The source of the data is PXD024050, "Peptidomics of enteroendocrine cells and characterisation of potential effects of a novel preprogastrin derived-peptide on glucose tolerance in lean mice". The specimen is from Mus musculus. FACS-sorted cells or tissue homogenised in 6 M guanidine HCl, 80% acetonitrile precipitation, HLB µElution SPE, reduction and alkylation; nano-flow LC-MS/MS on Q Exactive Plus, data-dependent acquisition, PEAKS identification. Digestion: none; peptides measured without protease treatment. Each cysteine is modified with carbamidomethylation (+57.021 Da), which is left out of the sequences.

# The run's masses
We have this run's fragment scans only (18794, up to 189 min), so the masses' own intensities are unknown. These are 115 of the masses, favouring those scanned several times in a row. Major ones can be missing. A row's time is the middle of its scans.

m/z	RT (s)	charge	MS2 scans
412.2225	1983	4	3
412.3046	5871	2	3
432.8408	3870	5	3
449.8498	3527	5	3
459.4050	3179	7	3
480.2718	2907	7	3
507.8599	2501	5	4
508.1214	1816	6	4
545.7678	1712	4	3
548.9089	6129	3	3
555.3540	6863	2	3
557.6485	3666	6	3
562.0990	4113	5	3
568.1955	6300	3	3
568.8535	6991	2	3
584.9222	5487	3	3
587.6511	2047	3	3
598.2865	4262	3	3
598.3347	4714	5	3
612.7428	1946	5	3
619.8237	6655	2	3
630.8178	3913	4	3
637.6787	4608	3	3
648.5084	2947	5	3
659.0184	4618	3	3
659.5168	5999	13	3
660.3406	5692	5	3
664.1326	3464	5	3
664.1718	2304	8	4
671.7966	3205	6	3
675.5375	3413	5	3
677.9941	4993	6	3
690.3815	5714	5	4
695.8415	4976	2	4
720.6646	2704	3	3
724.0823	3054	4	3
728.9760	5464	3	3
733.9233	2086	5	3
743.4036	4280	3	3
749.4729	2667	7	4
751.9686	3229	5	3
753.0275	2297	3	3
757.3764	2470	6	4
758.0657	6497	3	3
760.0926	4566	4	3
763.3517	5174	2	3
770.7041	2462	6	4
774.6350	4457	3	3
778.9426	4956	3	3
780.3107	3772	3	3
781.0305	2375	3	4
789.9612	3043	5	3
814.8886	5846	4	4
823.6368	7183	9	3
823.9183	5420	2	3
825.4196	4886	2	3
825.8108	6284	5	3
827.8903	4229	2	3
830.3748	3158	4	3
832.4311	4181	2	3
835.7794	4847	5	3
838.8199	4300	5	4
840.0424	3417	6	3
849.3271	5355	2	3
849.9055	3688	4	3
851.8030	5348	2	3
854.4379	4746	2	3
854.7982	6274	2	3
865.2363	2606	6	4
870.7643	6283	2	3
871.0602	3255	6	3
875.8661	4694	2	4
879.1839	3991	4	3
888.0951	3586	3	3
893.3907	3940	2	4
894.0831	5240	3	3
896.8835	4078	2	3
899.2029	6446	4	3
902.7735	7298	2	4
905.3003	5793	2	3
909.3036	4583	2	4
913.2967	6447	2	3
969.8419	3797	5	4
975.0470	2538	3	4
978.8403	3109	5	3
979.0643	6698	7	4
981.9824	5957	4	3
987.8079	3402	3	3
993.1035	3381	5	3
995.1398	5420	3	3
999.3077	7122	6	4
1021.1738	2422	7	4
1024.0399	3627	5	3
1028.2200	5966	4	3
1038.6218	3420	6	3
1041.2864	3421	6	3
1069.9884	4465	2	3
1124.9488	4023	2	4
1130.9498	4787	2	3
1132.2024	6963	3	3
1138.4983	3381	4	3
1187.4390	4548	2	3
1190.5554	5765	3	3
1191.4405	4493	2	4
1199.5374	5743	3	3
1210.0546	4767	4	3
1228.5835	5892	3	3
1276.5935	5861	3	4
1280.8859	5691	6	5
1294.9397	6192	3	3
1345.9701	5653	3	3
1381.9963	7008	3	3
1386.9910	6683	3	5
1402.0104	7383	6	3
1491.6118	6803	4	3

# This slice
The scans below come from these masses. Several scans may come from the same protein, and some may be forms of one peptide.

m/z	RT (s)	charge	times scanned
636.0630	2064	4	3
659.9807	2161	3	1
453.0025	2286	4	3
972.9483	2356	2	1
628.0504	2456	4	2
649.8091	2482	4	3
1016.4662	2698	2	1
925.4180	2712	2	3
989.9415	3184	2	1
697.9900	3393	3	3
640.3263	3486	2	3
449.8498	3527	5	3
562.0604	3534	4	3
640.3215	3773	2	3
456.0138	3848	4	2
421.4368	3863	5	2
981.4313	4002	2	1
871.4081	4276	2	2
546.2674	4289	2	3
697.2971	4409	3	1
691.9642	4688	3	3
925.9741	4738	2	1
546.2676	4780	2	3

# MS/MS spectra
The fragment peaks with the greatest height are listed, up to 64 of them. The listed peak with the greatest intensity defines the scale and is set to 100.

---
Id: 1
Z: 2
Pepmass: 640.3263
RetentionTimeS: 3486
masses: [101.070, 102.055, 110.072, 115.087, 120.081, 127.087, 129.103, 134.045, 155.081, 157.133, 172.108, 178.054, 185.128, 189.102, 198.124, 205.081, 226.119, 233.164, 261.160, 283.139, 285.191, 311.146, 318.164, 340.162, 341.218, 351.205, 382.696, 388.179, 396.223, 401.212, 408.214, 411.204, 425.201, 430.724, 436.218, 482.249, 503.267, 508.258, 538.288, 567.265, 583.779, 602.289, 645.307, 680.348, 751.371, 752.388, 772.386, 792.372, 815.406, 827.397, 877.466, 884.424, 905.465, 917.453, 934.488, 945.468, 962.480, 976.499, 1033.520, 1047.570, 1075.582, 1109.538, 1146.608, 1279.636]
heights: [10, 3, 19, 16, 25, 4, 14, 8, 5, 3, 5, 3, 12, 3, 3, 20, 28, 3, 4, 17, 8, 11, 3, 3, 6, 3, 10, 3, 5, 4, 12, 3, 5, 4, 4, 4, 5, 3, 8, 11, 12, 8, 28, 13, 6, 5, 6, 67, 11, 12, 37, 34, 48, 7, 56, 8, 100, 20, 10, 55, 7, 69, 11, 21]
What it could be:
1) LGPQGPQHFIAD (near certain)
Identified fragments: 101.070 [imm(Q)], 110.072 [imm(H)], 120.081 [imm(F)], 134.045 [y1], 205.081 [y2], 283.139 [GPQ internal], 318.164 [y3], 340.162 [GPQG internal], 396.223 [b4], 408.214 [b8++], 436.218 [b5-NH3], 538.288 [b10++], 583.779 [y11++], 602.289 [y5], 645.307 [PQGPQH internal], 815.406 [b8], 827.397 [y7], 884.424 [y8], 934.488 [a9], 945.468 [b9-NH3], 962.480 [b9], 1047.570 [a10], 1075.582 [b10], 1109.538 [y10], 1146.608 [b11], 1279.636 [prec]

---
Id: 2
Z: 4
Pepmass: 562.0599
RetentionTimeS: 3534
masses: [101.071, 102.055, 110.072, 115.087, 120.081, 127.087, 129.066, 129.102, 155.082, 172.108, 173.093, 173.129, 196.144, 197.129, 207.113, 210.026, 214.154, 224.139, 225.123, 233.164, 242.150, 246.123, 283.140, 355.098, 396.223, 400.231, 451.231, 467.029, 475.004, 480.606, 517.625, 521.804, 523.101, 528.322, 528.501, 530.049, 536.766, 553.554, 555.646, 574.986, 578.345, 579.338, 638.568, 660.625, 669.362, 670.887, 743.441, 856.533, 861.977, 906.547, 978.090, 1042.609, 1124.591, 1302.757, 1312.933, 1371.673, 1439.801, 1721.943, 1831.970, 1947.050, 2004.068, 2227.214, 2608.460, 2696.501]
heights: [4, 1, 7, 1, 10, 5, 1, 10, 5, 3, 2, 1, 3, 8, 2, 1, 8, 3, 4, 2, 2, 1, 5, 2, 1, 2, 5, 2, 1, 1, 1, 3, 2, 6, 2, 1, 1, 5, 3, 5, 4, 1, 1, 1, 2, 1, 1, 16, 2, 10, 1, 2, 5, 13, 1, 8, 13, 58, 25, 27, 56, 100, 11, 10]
What it could be:
1) QLGPQGPQHFIADLSKKQRP (near certain)
Identified fragments: 101.071 [a1], 110.072 [imm(H)], 120.081 [imm(F)], 127.087 [GP-CO internal], 155.082 [GP internal], 214.154 [a2], 224.139 [b2-H2O], 225.123 [b2-NH3], 242.150 [b2], 283.140 [GPQ internal], 396.223 [b4], 400.231 [y3], 480.606 [y12+++], 521.804 [y9++], 528.322 [y4], 536.766 [b10-H2O++], 555.646 [y14+++], 578.345 [y10++], 743.441 [y6], 856.533 [y7], 1042.609 [y9], 1302.757 [y11], 1371.673 [b13-H2O], 1439.801 [y12], 1721.943 [y15], 1831.970 [y16-H2O], 1947.050 [y17], 2004.068 [y18]

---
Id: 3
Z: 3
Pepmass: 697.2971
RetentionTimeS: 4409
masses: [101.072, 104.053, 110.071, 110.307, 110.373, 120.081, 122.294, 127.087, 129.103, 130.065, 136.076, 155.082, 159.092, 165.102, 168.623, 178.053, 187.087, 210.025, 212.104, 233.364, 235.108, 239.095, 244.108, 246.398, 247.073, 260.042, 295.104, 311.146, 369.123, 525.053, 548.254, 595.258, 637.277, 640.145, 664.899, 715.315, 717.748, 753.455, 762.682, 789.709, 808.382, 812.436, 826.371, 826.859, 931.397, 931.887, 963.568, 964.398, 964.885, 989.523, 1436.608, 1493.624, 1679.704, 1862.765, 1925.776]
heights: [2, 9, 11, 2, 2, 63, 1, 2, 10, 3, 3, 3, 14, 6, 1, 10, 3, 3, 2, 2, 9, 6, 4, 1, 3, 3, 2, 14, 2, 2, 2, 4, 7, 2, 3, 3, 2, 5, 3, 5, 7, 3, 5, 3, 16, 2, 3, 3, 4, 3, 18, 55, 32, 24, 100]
What it could be:
1) RPRM(ox)EEEEEAYGWMDF-(amid) (likely)
Identified fragments: 104.053 [imm(M)], 120.081 [imm(F)], 136.076 [imm(Y)], 159.092 [imm(W)], 165.102 [y1], 235.108 [AY internal], 244.108 [GW internal], 247.073 [MD internal], 637.277 [b10++], 1436.608 [b11], 1493.624 [b12], 1679.704 [b13], 1925.776 [b15]

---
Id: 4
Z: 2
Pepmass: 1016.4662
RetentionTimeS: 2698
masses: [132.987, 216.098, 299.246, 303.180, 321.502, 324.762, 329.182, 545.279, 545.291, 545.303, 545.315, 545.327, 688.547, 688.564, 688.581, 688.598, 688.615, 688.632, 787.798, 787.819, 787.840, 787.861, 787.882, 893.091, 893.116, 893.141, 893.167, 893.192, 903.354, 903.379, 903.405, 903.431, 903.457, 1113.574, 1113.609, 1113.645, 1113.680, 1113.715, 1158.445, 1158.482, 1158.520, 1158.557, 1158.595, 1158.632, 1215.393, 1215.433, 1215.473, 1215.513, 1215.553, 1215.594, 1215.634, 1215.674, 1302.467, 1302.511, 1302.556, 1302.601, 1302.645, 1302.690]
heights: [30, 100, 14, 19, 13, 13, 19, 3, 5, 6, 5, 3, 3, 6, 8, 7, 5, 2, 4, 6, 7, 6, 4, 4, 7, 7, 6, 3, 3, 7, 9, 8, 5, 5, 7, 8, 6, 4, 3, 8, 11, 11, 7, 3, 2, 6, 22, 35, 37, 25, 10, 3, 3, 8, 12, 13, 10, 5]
What it could be:
1) SQLQDASSGPGTNEDLEQR (very likely)
Identified fragments: 216.098 [b2], 303.180 [y2], 329.182 [b3], 545.303 [y4], 903.405 [y7], 1158.557 [y10], 1215.553 [y11], 1302.601 [y12]

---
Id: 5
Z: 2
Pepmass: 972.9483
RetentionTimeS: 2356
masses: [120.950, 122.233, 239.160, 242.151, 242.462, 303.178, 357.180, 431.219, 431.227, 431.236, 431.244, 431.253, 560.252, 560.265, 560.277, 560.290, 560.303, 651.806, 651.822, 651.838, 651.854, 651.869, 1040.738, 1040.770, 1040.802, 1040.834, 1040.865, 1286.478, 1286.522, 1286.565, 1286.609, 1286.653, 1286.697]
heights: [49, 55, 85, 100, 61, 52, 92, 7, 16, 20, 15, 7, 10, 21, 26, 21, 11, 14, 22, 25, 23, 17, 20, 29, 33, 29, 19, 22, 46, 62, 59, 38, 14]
What it could be:
1) LQDASSGPGTNEDLEQRQ (very likely)
Identified fragments: 242.151 [b2], 303.178 [y2], 357.180 [b3], 431.236 [y3], 560.277 [y4], 1286.609 [y11]

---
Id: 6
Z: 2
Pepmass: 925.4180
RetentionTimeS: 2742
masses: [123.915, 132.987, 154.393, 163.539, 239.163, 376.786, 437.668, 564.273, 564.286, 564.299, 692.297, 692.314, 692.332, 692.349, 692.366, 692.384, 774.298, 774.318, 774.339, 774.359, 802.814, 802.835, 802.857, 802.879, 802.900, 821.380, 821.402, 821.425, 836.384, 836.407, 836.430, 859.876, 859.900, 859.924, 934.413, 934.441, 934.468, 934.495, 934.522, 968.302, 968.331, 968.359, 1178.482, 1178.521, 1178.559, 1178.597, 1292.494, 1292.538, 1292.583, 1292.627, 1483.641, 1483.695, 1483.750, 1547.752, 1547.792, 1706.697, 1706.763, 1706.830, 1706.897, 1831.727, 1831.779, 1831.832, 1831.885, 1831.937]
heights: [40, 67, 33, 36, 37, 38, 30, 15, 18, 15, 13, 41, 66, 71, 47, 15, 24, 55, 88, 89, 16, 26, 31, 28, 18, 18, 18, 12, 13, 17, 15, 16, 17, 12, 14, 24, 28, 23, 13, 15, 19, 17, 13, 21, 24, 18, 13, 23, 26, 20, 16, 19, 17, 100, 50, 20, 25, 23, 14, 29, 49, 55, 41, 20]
What it could be:
1) ASSGPGTNEDLEQRQFN (near certain)
Identified fragments: 564.286 [y4], 692.349 [y5], 774.359 [y13++], 802.879 [y14++], 821.380 [y6], 934.468 [y7], 1178.559 [y9], 1292.583 [y10]

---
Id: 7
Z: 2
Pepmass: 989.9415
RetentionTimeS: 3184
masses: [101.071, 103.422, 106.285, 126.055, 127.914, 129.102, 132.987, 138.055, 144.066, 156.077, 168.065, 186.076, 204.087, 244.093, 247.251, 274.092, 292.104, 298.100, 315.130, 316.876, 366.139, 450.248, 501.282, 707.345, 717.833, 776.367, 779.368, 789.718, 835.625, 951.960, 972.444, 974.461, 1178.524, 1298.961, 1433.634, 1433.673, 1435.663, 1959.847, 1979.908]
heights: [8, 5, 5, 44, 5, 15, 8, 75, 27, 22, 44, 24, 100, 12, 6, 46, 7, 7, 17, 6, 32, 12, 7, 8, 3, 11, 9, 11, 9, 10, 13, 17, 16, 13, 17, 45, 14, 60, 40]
What it could be:
1) QDASSGPGTNEDLEQRQF (very likely)
Identified fragments: 101.071 [a1], 244.093 [b2], 298.100 [b3-NH3], 315.130 [b3], 450.248 [y3], 707.345 [y5], 1178.524 [y9], 1433.673 [y12]

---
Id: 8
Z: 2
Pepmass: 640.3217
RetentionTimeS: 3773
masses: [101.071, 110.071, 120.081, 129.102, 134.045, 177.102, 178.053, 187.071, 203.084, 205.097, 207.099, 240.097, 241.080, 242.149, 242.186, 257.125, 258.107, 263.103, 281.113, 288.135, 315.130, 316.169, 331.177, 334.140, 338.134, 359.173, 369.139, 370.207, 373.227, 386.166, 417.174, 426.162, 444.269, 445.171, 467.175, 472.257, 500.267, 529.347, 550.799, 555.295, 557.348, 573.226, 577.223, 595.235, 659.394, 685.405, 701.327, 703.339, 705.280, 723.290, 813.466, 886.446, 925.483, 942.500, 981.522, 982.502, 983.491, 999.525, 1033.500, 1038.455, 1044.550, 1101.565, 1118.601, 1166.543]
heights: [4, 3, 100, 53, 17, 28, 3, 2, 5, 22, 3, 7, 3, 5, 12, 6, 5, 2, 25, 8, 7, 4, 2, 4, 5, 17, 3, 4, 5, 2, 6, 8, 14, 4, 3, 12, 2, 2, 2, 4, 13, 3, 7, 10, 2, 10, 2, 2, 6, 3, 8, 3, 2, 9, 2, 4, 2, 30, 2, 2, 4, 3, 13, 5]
What it could be:
1) IKMALQQEGFD (near certain)
Identified fragments: 101.071 [imm(Q)], 120.081 [imm(F)], 134.045 [y1], 177.102 [GF-CO internal], 187.071 [EG internal], 203.084 [MA internal], 205.097 [GF internal], 240.097 [QE-H2O internal], 242.149 [LQ internal], 242.186 [b2], 257.125 [QQ internal], 258.107 [QE internal], 263.103 [y2-H2O], 281.113 [y2], 315.130 [QEG internal], 316.169 [MAL internal], 331.177 [KMA internal], 334.140 [EGF internal], 338.134 [y3], 370.207 [LQQ internal], 373.227 [b3], 386.166 [QQE internal], 467.175 [y4], 500.267 [b9++], 557.348 [b5], 577.223 [y5-H2O], 595.235 [y5], 685.405 [b6], 705.280 [y6-H2O], 723.290 [y6], 813.466 [b7], 925.483 [b8-NH3], 942.500 [b8], 981.522 [b9-H2O], 982.502 [b9-NH3], 999.525 [b9], 1038.455 [y9], 1166.543 [y10]

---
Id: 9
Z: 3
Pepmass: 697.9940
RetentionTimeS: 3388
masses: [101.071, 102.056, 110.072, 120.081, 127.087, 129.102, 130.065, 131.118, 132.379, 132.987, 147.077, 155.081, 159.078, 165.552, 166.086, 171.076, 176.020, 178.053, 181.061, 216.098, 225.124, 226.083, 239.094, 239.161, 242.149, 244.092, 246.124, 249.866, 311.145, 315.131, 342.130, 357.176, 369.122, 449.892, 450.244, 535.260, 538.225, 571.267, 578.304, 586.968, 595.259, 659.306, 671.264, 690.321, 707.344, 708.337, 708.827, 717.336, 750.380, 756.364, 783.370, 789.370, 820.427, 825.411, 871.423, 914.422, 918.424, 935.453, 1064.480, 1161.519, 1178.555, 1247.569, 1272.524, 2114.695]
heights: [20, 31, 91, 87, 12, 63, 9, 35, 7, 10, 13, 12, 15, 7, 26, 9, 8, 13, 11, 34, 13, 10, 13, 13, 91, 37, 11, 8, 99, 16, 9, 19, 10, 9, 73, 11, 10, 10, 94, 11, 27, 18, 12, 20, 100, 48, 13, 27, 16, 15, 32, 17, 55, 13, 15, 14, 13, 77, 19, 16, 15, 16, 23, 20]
Against scan 7, this peptide measures about 113.09 Da heavier. Shared peaks include that scan's y3 and y5. Moved by the same mass: scan 7's b2 to 357.176 (b3 here).
What it could be:
1) LQDASSGPGTNEDLEQRQF (near certain)
Identified fragments: 101.071 [imm(Q)], 102.056 [imm(E)], 120.081 [imm(F)], 127.087 [GP-CO internal], 155.081 [GP internal], 159.078 [AS internal], 166.086 [y1], 216.098 [TN internal], 225.124 [b2-NH3], 242.149 [b2], 244.092 [QD internal], 315.131 [QDA internal], 357.176 [b3], 450.244 [y3], 578.304 [y4], 659.306 [b7], 690.321 [y5-NH3], 707.344 [y5], 708.337 [y12-H2O++], 708.827 [y12-NH3++], 717.336 [y12++], 756.364 [b8], 789.370 [y14++], 820.427 [y6], 914.422 [b10], 918.424 [y7-NH3], 935.453 [y7], 1064.480 [y8], 1161.519 [y9-NH3], 1178.555 [y9], 1272.524 [b13]

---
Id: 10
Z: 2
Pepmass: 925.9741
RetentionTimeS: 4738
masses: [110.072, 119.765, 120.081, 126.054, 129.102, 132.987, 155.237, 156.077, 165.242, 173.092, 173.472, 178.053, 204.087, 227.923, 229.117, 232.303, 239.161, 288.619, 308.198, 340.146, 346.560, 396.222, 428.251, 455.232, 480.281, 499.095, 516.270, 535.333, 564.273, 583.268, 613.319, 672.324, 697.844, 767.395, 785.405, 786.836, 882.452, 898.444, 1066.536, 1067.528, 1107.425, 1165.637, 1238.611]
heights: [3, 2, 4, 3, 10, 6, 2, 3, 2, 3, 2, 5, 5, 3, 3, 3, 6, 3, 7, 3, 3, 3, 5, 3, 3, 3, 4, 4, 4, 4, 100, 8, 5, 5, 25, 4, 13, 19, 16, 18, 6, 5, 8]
What it could be:
1) EVEKDAIPENLPPLTAD (very likely)
Identified fragments: 173.092 [TA internal], 229.117 [b2], 308.198 [LPP internal], 340.146 [b3-H2O], 428.251 [KDAI internal], 480.281 [PPLTA internal], 516.270 [y5], 583.268 [b5-H2O], 613.319 [y6], 672.324 [b6], 767.395 [b7-H2O], 785.405 [b7], 882.452 [b8], 1066.536 [y10], 1238.611 [b11]

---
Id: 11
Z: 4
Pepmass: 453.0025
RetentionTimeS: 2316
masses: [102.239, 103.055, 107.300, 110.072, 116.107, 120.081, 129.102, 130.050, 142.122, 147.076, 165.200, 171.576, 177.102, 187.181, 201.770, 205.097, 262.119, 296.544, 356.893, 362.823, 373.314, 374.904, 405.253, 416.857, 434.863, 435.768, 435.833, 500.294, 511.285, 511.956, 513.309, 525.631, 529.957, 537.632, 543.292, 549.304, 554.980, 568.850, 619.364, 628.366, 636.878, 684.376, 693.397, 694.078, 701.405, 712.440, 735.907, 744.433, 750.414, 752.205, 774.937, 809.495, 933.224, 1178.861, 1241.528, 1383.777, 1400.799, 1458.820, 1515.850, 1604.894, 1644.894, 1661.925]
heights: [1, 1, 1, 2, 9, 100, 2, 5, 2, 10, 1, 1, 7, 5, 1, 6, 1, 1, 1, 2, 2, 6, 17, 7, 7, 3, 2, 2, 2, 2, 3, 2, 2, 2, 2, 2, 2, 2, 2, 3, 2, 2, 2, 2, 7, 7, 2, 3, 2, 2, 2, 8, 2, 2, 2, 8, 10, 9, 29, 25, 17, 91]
What it could be:
1) FGGFTGARKSARKLANQ (very likely)
Identified fragments: 120.081 [imm(F)], 130.050 [y1-NH3], 147.076 [y1], 177.102 [a2], 205.097 [b2], 262.119 [b3], 554.980 [b16+++], 774.937 [b15++], 1383.777 [y13-NH3], 1400.799 [y13], 1604.894 [y15], 1644.894 [b16-H2O], 1661.925 [y16]

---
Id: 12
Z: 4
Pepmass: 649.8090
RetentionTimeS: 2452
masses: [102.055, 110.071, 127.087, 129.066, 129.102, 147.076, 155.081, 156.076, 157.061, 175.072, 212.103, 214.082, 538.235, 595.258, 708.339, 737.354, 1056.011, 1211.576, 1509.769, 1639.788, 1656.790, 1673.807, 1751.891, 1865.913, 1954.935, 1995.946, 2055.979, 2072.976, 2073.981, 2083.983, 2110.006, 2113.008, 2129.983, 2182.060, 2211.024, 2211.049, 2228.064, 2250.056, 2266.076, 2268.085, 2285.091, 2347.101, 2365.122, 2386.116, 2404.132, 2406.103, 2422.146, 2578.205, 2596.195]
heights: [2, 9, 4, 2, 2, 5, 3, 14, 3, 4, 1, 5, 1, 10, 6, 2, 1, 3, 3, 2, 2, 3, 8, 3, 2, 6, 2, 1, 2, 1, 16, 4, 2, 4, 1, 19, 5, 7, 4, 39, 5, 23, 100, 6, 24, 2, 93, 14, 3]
What it could be:
1) SSGPGTNEDLEQRQFNKLGSASHH (near certain)
Identified fragments: 102.055 [imm(E)], 110.071 [imm(H)], 127.087 [GP-CO internal], 147.076 [a2], 155.081 [GP internal], 156.076 [y1], 157.061 [b2-H2O], 175.072 [b2], 212.103 [GPG internal], 214.082 [b3-H2O], 538.235 [y5], 595.258 [y6], 708.339 [y7], 1211.576 [y22++], 1509.769 [y13], 1751.891 [y15], 1995.946 [y17], 2110.006 [y18], 2211.049 [y19], 2250.056 [y20-H2O], 2268.085 [y20], 2347.101 [y21-H2O], 2365.122 [y21], 2404.132 [y22-H2O], 2422.146 [y22], 2596.195 [prec]

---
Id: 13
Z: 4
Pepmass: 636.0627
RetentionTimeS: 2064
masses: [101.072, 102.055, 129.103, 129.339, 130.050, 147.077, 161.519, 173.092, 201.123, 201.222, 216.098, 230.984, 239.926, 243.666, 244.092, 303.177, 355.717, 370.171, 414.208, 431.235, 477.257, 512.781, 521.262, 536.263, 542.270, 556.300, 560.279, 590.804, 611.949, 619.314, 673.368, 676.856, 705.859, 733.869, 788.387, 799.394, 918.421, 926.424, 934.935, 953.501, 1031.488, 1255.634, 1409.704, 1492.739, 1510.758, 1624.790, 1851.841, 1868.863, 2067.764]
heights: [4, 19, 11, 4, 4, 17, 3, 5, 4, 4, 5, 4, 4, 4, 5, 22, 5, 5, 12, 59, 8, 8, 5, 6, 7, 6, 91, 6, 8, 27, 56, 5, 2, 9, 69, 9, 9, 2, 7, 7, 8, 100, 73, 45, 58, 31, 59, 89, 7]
Against scan 5, the neutral mass is about 596.34 Da heavier. Recurring here: scan 5's y2, y3 and y4. Moved by the same mass: that scan's b3 to 953.501 (b8 here).
What it could be:
1) KPRSQLQDASSGPGTNEDLEQRQ (near certain)
Identified fragments: 101.072 [imm(Q)], 102.055 [imm(E)], 130.050 [y1-NH3], 147.077 [y1], 216.098 [SQ internal], 244.092 [QD internal], 303.177 [y2], 355.717 [b6++], 370.171 [PGTN internal], 414.208 [y3-NH3], 431.235 [y3], 477.257 [b8++], 512.781 [b9++], 542.270 [b16+++], 556.300 [b10++], 560.279 [y4], 590.804 [b11-H2O++], 619.314 [b12-H2O++], 673.368 [y5], 676.856 [b13++], 788.387 [y6], 926.424 [b18-NH3++], 934.935 [b18++], 953.501 [b8], 1031.488 [y8], 1255.634 [b12], 1409.704 [b14], 1492.739 [b15-H2O], 1510.758 [b15], 1624.790 [b16], 1851.841 [b18-NH3], 1868.863 [b18]

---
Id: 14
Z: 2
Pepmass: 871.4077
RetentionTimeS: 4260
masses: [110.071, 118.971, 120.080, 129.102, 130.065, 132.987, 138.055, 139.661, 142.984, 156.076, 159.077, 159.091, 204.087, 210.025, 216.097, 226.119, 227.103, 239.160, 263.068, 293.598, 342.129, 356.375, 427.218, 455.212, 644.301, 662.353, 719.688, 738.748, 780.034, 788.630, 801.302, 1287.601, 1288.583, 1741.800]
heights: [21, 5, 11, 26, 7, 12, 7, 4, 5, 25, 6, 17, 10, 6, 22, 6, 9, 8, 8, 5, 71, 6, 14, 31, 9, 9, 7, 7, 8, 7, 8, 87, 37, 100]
What it could be: no peptide assigned

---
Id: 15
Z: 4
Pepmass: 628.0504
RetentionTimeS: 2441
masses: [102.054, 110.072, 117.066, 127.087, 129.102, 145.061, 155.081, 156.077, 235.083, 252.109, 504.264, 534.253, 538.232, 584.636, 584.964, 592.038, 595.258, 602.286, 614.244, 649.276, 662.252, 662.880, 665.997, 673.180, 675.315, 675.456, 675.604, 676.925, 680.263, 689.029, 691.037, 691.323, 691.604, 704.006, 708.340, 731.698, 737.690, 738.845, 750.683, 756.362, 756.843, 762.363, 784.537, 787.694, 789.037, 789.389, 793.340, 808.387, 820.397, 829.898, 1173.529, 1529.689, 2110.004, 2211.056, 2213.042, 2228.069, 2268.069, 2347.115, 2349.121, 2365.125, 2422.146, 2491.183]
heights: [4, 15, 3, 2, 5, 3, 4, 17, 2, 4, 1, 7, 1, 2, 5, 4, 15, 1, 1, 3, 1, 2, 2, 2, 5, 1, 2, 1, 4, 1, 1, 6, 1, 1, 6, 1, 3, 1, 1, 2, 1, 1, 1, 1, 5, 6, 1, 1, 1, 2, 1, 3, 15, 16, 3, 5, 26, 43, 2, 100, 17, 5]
Relative to scan 12, the neutral mass is about 87.03 Da lighter. Recurring here: that scan's y5, y6, y7, y18, y19, y20, y21 and y22.
What it could be:
1) SGPGTNEDLEQRQFNKLGSASHH (near certain)
Identified fragments: 102.054 [imm(E)], 110.072 [imm(H)], 117.066 [a2], 127.087 [GP-CO internal], 145.061 [b2], 155.081 [GP internal], 156.077 [y1], 538.232 [y5], 584.636 [y15+++], 592.038 [y21++++], 595.258 [y6], 614.244 [PGTNED internal], 665.997 [y17+++], 704.006 [y18+++], 708.340 [y7], 737.690 [y19+++], 2110.004 [y18], 2211.056 [y19], 2268.069 [y20], 2347.115 [y21-H2O], 2365.125 [y21], 2422.146 [y22]

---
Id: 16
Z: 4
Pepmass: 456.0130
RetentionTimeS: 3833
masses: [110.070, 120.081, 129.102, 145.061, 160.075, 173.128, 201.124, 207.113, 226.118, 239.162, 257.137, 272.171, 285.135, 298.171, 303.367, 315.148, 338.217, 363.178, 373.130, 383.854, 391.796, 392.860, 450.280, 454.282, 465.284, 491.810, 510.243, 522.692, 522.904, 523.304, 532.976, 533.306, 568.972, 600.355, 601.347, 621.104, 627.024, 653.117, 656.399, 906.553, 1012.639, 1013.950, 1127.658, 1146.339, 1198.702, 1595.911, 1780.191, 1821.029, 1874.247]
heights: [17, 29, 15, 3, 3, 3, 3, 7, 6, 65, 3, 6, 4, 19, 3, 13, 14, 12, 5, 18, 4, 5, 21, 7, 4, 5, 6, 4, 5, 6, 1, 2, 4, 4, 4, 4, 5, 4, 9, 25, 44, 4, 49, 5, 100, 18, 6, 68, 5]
What it could be:
1) PQHFIADLSKKQRPR (near certain)
Identified fragments: 110.070 [imm(H)], 120.081 [imm(F)], 173.128 [LS-CO internal], 201.124 [LS internal], 226.118 [b2], 257.137 [HF-CO internal], 272.171 [y2], 285.135 [HF internal], 338.217 [y8+++], 363.178 [b3], 450.280 [y7++], 510.243 [b4], 656.399 [y11++], 1012.639 [y8], 1127.658 [y9], 1198.702 [y10], 1595.911 [y13], 1821.029 [prec]

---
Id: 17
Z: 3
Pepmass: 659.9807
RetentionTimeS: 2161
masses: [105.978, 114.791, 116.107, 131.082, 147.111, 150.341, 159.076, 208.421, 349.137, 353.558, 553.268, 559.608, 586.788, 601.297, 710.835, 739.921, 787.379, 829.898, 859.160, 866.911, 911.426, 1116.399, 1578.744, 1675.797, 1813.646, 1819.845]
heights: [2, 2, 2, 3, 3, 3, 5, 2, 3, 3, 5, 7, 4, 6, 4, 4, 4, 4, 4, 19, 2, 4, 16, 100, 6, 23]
What it could be:
1) ASSGPGTNEDLEQRQFNK (very likely)
Identified fragments: 131.082 [y2++], 147.111 [y1], 159.076 [b2], 710.835 [y11++], 829.898 [y14-NH3++], 866.911 [y15++], 1578.744 [y13], 1675.797 [y14], 1819.845 [y16]

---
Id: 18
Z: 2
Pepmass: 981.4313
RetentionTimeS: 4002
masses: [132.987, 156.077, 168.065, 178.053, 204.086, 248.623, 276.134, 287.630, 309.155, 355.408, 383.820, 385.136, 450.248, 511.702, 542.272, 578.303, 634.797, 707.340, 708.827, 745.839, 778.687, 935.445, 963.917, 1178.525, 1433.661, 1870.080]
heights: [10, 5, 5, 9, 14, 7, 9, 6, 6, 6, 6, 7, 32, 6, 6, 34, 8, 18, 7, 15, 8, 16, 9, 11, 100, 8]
Compared with scan 7, the neutral mass is about 17.02 Da lighter. The peaks in common include that scan's y3, y5, y9 and y12.
What it could be:
1) (pyro)-QDASSGPGTNEDLEQRQF (very likely)
Identified fragments: 276.134 [y2-H2O], 385.136 [b4], 450.248 [y3], 578.303 [y4], 707.340 [y5], 708.827 [y12-NH3++], 745.839 [y13++], 935.445 [y7], 1178.525 [y9], 1433.661 [y12]

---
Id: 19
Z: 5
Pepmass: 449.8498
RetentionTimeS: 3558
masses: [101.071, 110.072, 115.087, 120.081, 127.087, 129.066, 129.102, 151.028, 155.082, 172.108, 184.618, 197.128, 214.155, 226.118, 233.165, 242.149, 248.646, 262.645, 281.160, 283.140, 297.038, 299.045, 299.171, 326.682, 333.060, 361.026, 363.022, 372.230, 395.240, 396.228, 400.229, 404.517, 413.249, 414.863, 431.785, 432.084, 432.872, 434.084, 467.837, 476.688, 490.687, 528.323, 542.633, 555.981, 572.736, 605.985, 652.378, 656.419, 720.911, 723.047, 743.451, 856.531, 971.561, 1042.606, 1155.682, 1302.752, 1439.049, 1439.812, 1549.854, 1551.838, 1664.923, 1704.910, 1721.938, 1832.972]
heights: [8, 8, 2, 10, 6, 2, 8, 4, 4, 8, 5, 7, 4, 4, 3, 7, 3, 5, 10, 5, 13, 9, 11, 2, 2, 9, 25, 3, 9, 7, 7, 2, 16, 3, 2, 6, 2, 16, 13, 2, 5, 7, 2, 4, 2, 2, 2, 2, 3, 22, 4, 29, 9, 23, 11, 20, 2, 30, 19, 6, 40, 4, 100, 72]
Same neutral mass as scan 2, in a different charge state and at about the same time. Recurring here: that scan's y3, y4, y6, y7, y9, y11, y12 and y15.
What it could be:
1) QLGPQGPQHFIADLSKKQRP (near certain)
Identified fragments: 101.071 [a1], 110.072 [imm(H)], 120.081 [imm(F)], 127.087 [GP-CO internal], 155.082 [GP internal], 214.155 [a2], 226.118 [PQ internal], 242.149 [b2], 281.160 [b3-H2O], 283.140 [GPQ internal], 299.171 [b3], 372.230 [y6++], 396.228 [b4], 400.229 [y3], 528.323 [y4], 656.419 [y5], 743.451 [y6], 856.531 [y7], 971.561 [y8], 1042.606 [y9], 1155.682 [y10], 1302.752 [y11], 1439.812 [y12], 1549.854 [y13-H2O], 1664.923 [y14], 1704.910 [y15-NH3], 1721.938 [y15], 1832.972 [y16-NH3]

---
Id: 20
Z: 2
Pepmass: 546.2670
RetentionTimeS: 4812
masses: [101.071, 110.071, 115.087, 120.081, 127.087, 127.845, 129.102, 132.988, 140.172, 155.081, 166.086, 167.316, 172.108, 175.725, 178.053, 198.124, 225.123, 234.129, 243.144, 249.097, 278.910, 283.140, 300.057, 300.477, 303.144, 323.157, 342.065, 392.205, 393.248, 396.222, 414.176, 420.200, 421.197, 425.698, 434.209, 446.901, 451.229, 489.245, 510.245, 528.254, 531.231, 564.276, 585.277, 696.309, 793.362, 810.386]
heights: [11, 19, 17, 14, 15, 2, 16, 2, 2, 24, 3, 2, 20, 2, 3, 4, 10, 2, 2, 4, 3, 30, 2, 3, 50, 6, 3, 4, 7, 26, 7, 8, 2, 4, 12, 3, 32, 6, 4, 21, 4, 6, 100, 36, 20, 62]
What it could be:
1) (pyro)-QLGPQGPQHF (very likely)
Identified fragments: 101.071 [imm(Q)], 110.071 [imm(H)], 120.081 [imm(F)], 127.087 [GP-CO internal], 155.081 [GP internal], 166.086 [y1], 225.123 [b2], 283.140 [GPQ internal], 303.144 [y2], 396.222 [LGPQ internal], 414.176 [y3-NH3], 420.200 [GPQH internal], 425.698 [y8-NH3++], 434.209 [y8++], 489.245 [b5-H2O], 510.245 [y4-H2O], 528.254 [y4], 564.276 [b6], 585.277 [y5], 696.309 [y6-NH3], 793.362 [y7-NH3], 810.386 [y7]

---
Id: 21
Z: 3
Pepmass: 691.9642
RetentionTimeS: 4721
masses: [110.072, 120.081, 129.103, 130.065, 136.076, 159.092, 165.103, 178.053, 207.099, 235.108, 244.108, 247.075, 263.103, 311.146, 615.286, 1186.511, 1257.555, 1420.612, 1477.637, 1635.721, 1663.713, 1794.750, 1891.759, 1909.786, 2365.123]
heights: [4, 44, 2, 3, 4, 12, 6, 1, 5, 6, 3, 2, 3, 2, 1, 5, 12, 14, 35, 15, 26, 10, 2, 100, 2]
What it could be:
1) RPRMEEEEEAYGWMDF-(amid) (very likely)
Identified fragments: 120.081 [imm(F)], 136.076 [imm(Y)], 159.092 [imm(W)], 165.103 [y1], 235.108 [AY internal], 244.108 [GW internal], 247.075 [MD internal], 1186.511 [b9], 1257.555 [b10], 1420.612 [b11], 1477.637 [b12], 1635.721 [a13], 1663.713 [b13], 1794.750 [b14], 1891.759 [b15-H2O], 1909.786 [b15]

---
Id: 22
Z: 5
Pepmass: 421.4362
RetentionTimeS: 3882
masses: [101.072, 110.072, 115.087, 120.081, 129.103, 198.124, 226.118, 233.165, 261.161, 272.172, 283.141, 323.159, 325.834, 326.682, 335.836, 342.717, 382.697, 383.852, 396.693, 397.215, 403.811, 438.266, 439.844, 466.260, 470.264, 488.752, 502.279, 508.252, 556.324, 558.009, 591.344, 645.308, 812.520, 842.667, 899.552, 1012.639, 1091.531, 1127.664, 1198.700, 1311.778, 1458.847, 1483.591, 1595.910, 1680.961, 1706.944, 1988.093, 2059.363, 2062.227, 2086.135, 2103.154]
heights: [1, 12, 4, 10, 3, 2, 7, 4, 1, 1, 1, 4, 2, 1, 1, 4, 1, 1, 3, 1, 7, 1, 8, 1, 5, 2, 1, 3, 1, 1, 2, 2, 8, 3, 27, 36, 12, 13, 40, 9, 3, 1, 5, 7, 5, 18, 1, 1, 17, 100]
Relative to scan 16, the neutral mass is about 282.12 Da heavier. Shared peaks include that scan's b2, y2, y8, y9, y10 and y13. Shifted by that mass: scan 16's b3 to 645.308 (b6 here).
What it could be:
1) PQGPQHFIADLSKKQRPR (near certain)
Identified fragments: 101.072 [imm(Q)], 110.072 [imm(H)], 120.081 [imm(F)], 198.124 [a2], 226.118 [b2], 233.165 [FI-CO internal], 261.161 [FI internal], 272.172 [y2], 283.141 [b3], 323.159 [b6++], 342.717 [y5++], 396.693 [b7++], 488.752 [b9++], 508.252 [b5], 591.344 [y10-NH3++], 645.308 [b6], 812.520 [y6], 899.552 [y7], 1012.639 [y8], 1091.531 [b10], 1127.664 [y9], 1198.700 [y10], 1311.778 [y11], 1458.847 [y12], 1595.910 [y13], 1706.944 [y14-NH3], 1988.093 [y17-H2O], 2103.154 [prec]

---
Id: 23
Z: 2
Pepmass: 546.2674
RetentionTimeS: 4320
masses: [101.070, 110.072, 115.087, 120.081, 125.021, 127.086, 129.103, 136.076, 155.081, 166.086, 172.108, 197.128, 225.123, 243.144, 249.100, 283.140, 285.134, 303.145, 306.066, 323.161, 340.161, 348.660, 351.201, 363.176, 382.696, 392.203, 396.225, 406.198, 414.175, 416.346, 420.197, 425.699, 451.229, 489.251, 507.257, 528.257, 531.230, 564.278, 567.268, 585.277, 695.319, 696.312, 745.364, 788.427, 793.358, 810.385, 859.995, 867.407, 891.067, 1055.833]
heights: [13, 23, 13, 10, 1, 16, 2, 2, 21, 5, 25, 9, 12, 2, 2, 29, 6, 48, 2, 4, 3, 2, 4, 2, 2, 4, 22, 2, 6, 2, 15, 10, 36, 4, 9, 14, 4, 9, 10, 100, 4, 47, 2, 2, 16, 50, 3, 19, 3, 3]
Same precursor as scan 20, but 8 min earlier. Recurring here: that scan's b2, b6, y1, y2, y4, y5 and y7.
What it could be:
1) (pyro)-QLGPQGPQHF (very likely)
Identified fragments: 101.070 [imm(Q)], 110.072 [imm(H)], 120.081 [imm(F)], 127.086 [GP-CO internal], 155.081 [GP internal], 166.086 [y1], 197.128 [a2], 225.123 [b2], 283.140 [GPQ internal], 285.134 [y2-H2O], 303.145 [y2], 340.161 [GPQG internal], 348.660 [y6-NH3++], 363.176 [PQH internal], 396.225 [LGPQ internal], 414.175 [y3-NH3], 420.197 [GPQH internal], 425.699 [y8-NH3++], 489.251 [b5-H2O], 507.257 [b5], 528.257 [y4], 564.278 [b6], 585.277 [y5], 696.312 [y6-NH3], 793.358 [y7-NH3], 810.385 [y7], 867.407 [y8]

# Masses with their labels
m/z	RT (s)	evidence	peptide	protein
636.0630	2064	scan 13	KPRSQLQDASSGPGTNEDLEQRQ	Gast
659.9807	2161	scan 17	ASSGPGTNEDLEQRQFNK	Gast
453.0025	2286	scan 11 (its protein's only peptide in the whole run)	FGGFTGARKSARKLANQ	Pnoc (rests on one peptide)
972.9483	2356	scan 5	LQDASSGPGTNEDLEQRQ	Gast
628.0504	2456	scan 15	SGPGTNEDLEQRQFNKLGSASHH	Gast
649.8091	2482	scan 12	SSGPGTNEDLEQRQFNKLGSASHH	Gast
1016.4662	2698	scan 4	SQLQDASSGPGTNEDLEQR	Gast
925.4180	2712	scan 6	ASSGPGTNEDLEQRQFN	Gast
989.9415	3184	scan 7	QDASSGPGTNEDLEQRQF	Gast
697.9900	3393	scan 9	LQDASSGPGTNEDLEQRQF	Gast
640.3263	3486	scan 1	LGPQGPQHFIAD	Gast
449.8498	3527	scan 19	QLGPQGPQHFIADLSKKQRP	Gast
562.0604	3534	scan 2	QLGPQGPQHFIADLSKKQRP	Gast
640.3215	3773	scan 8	IKMALQQEGFD	Pcsk2
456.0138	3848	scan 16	PQHFIADLSKKQRPR	Gast
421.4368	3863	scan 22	PQGPQHFIADLSKKQRPR	Gast
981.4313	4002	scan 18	(pyro)-QDASSGPGTNEDLEQRQF	Gast
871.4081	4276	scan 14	not assigned	-
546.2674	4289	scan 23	(pyro)-QLGPQGPQHF	Gast
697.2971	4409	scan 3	RPRM(ox)EEEEEAYGWMDF-(amid) (uncertain)	Gast, if the peptide is right
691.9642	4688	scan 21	RPRMEEEEEAYGWMDF-(amid)	Gast
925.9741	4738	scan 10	EVEKDAIPENLPPLTAD	ALB of Bos taurus, a contaminant
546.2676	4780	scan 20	(pyro)-QLGPQGPQHF	Gast

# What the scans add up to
- Scans 1, 2, 4, 5, 6, 7, 9, 12, 13, 15, 16, 17, 18, 19, 20, 21, 22 and 23: 15 peptides of Gastrin (Gast, P48757). These scans cover residues 24-56 and 59-92 of its 101 residues. Scan 3 may belong here too.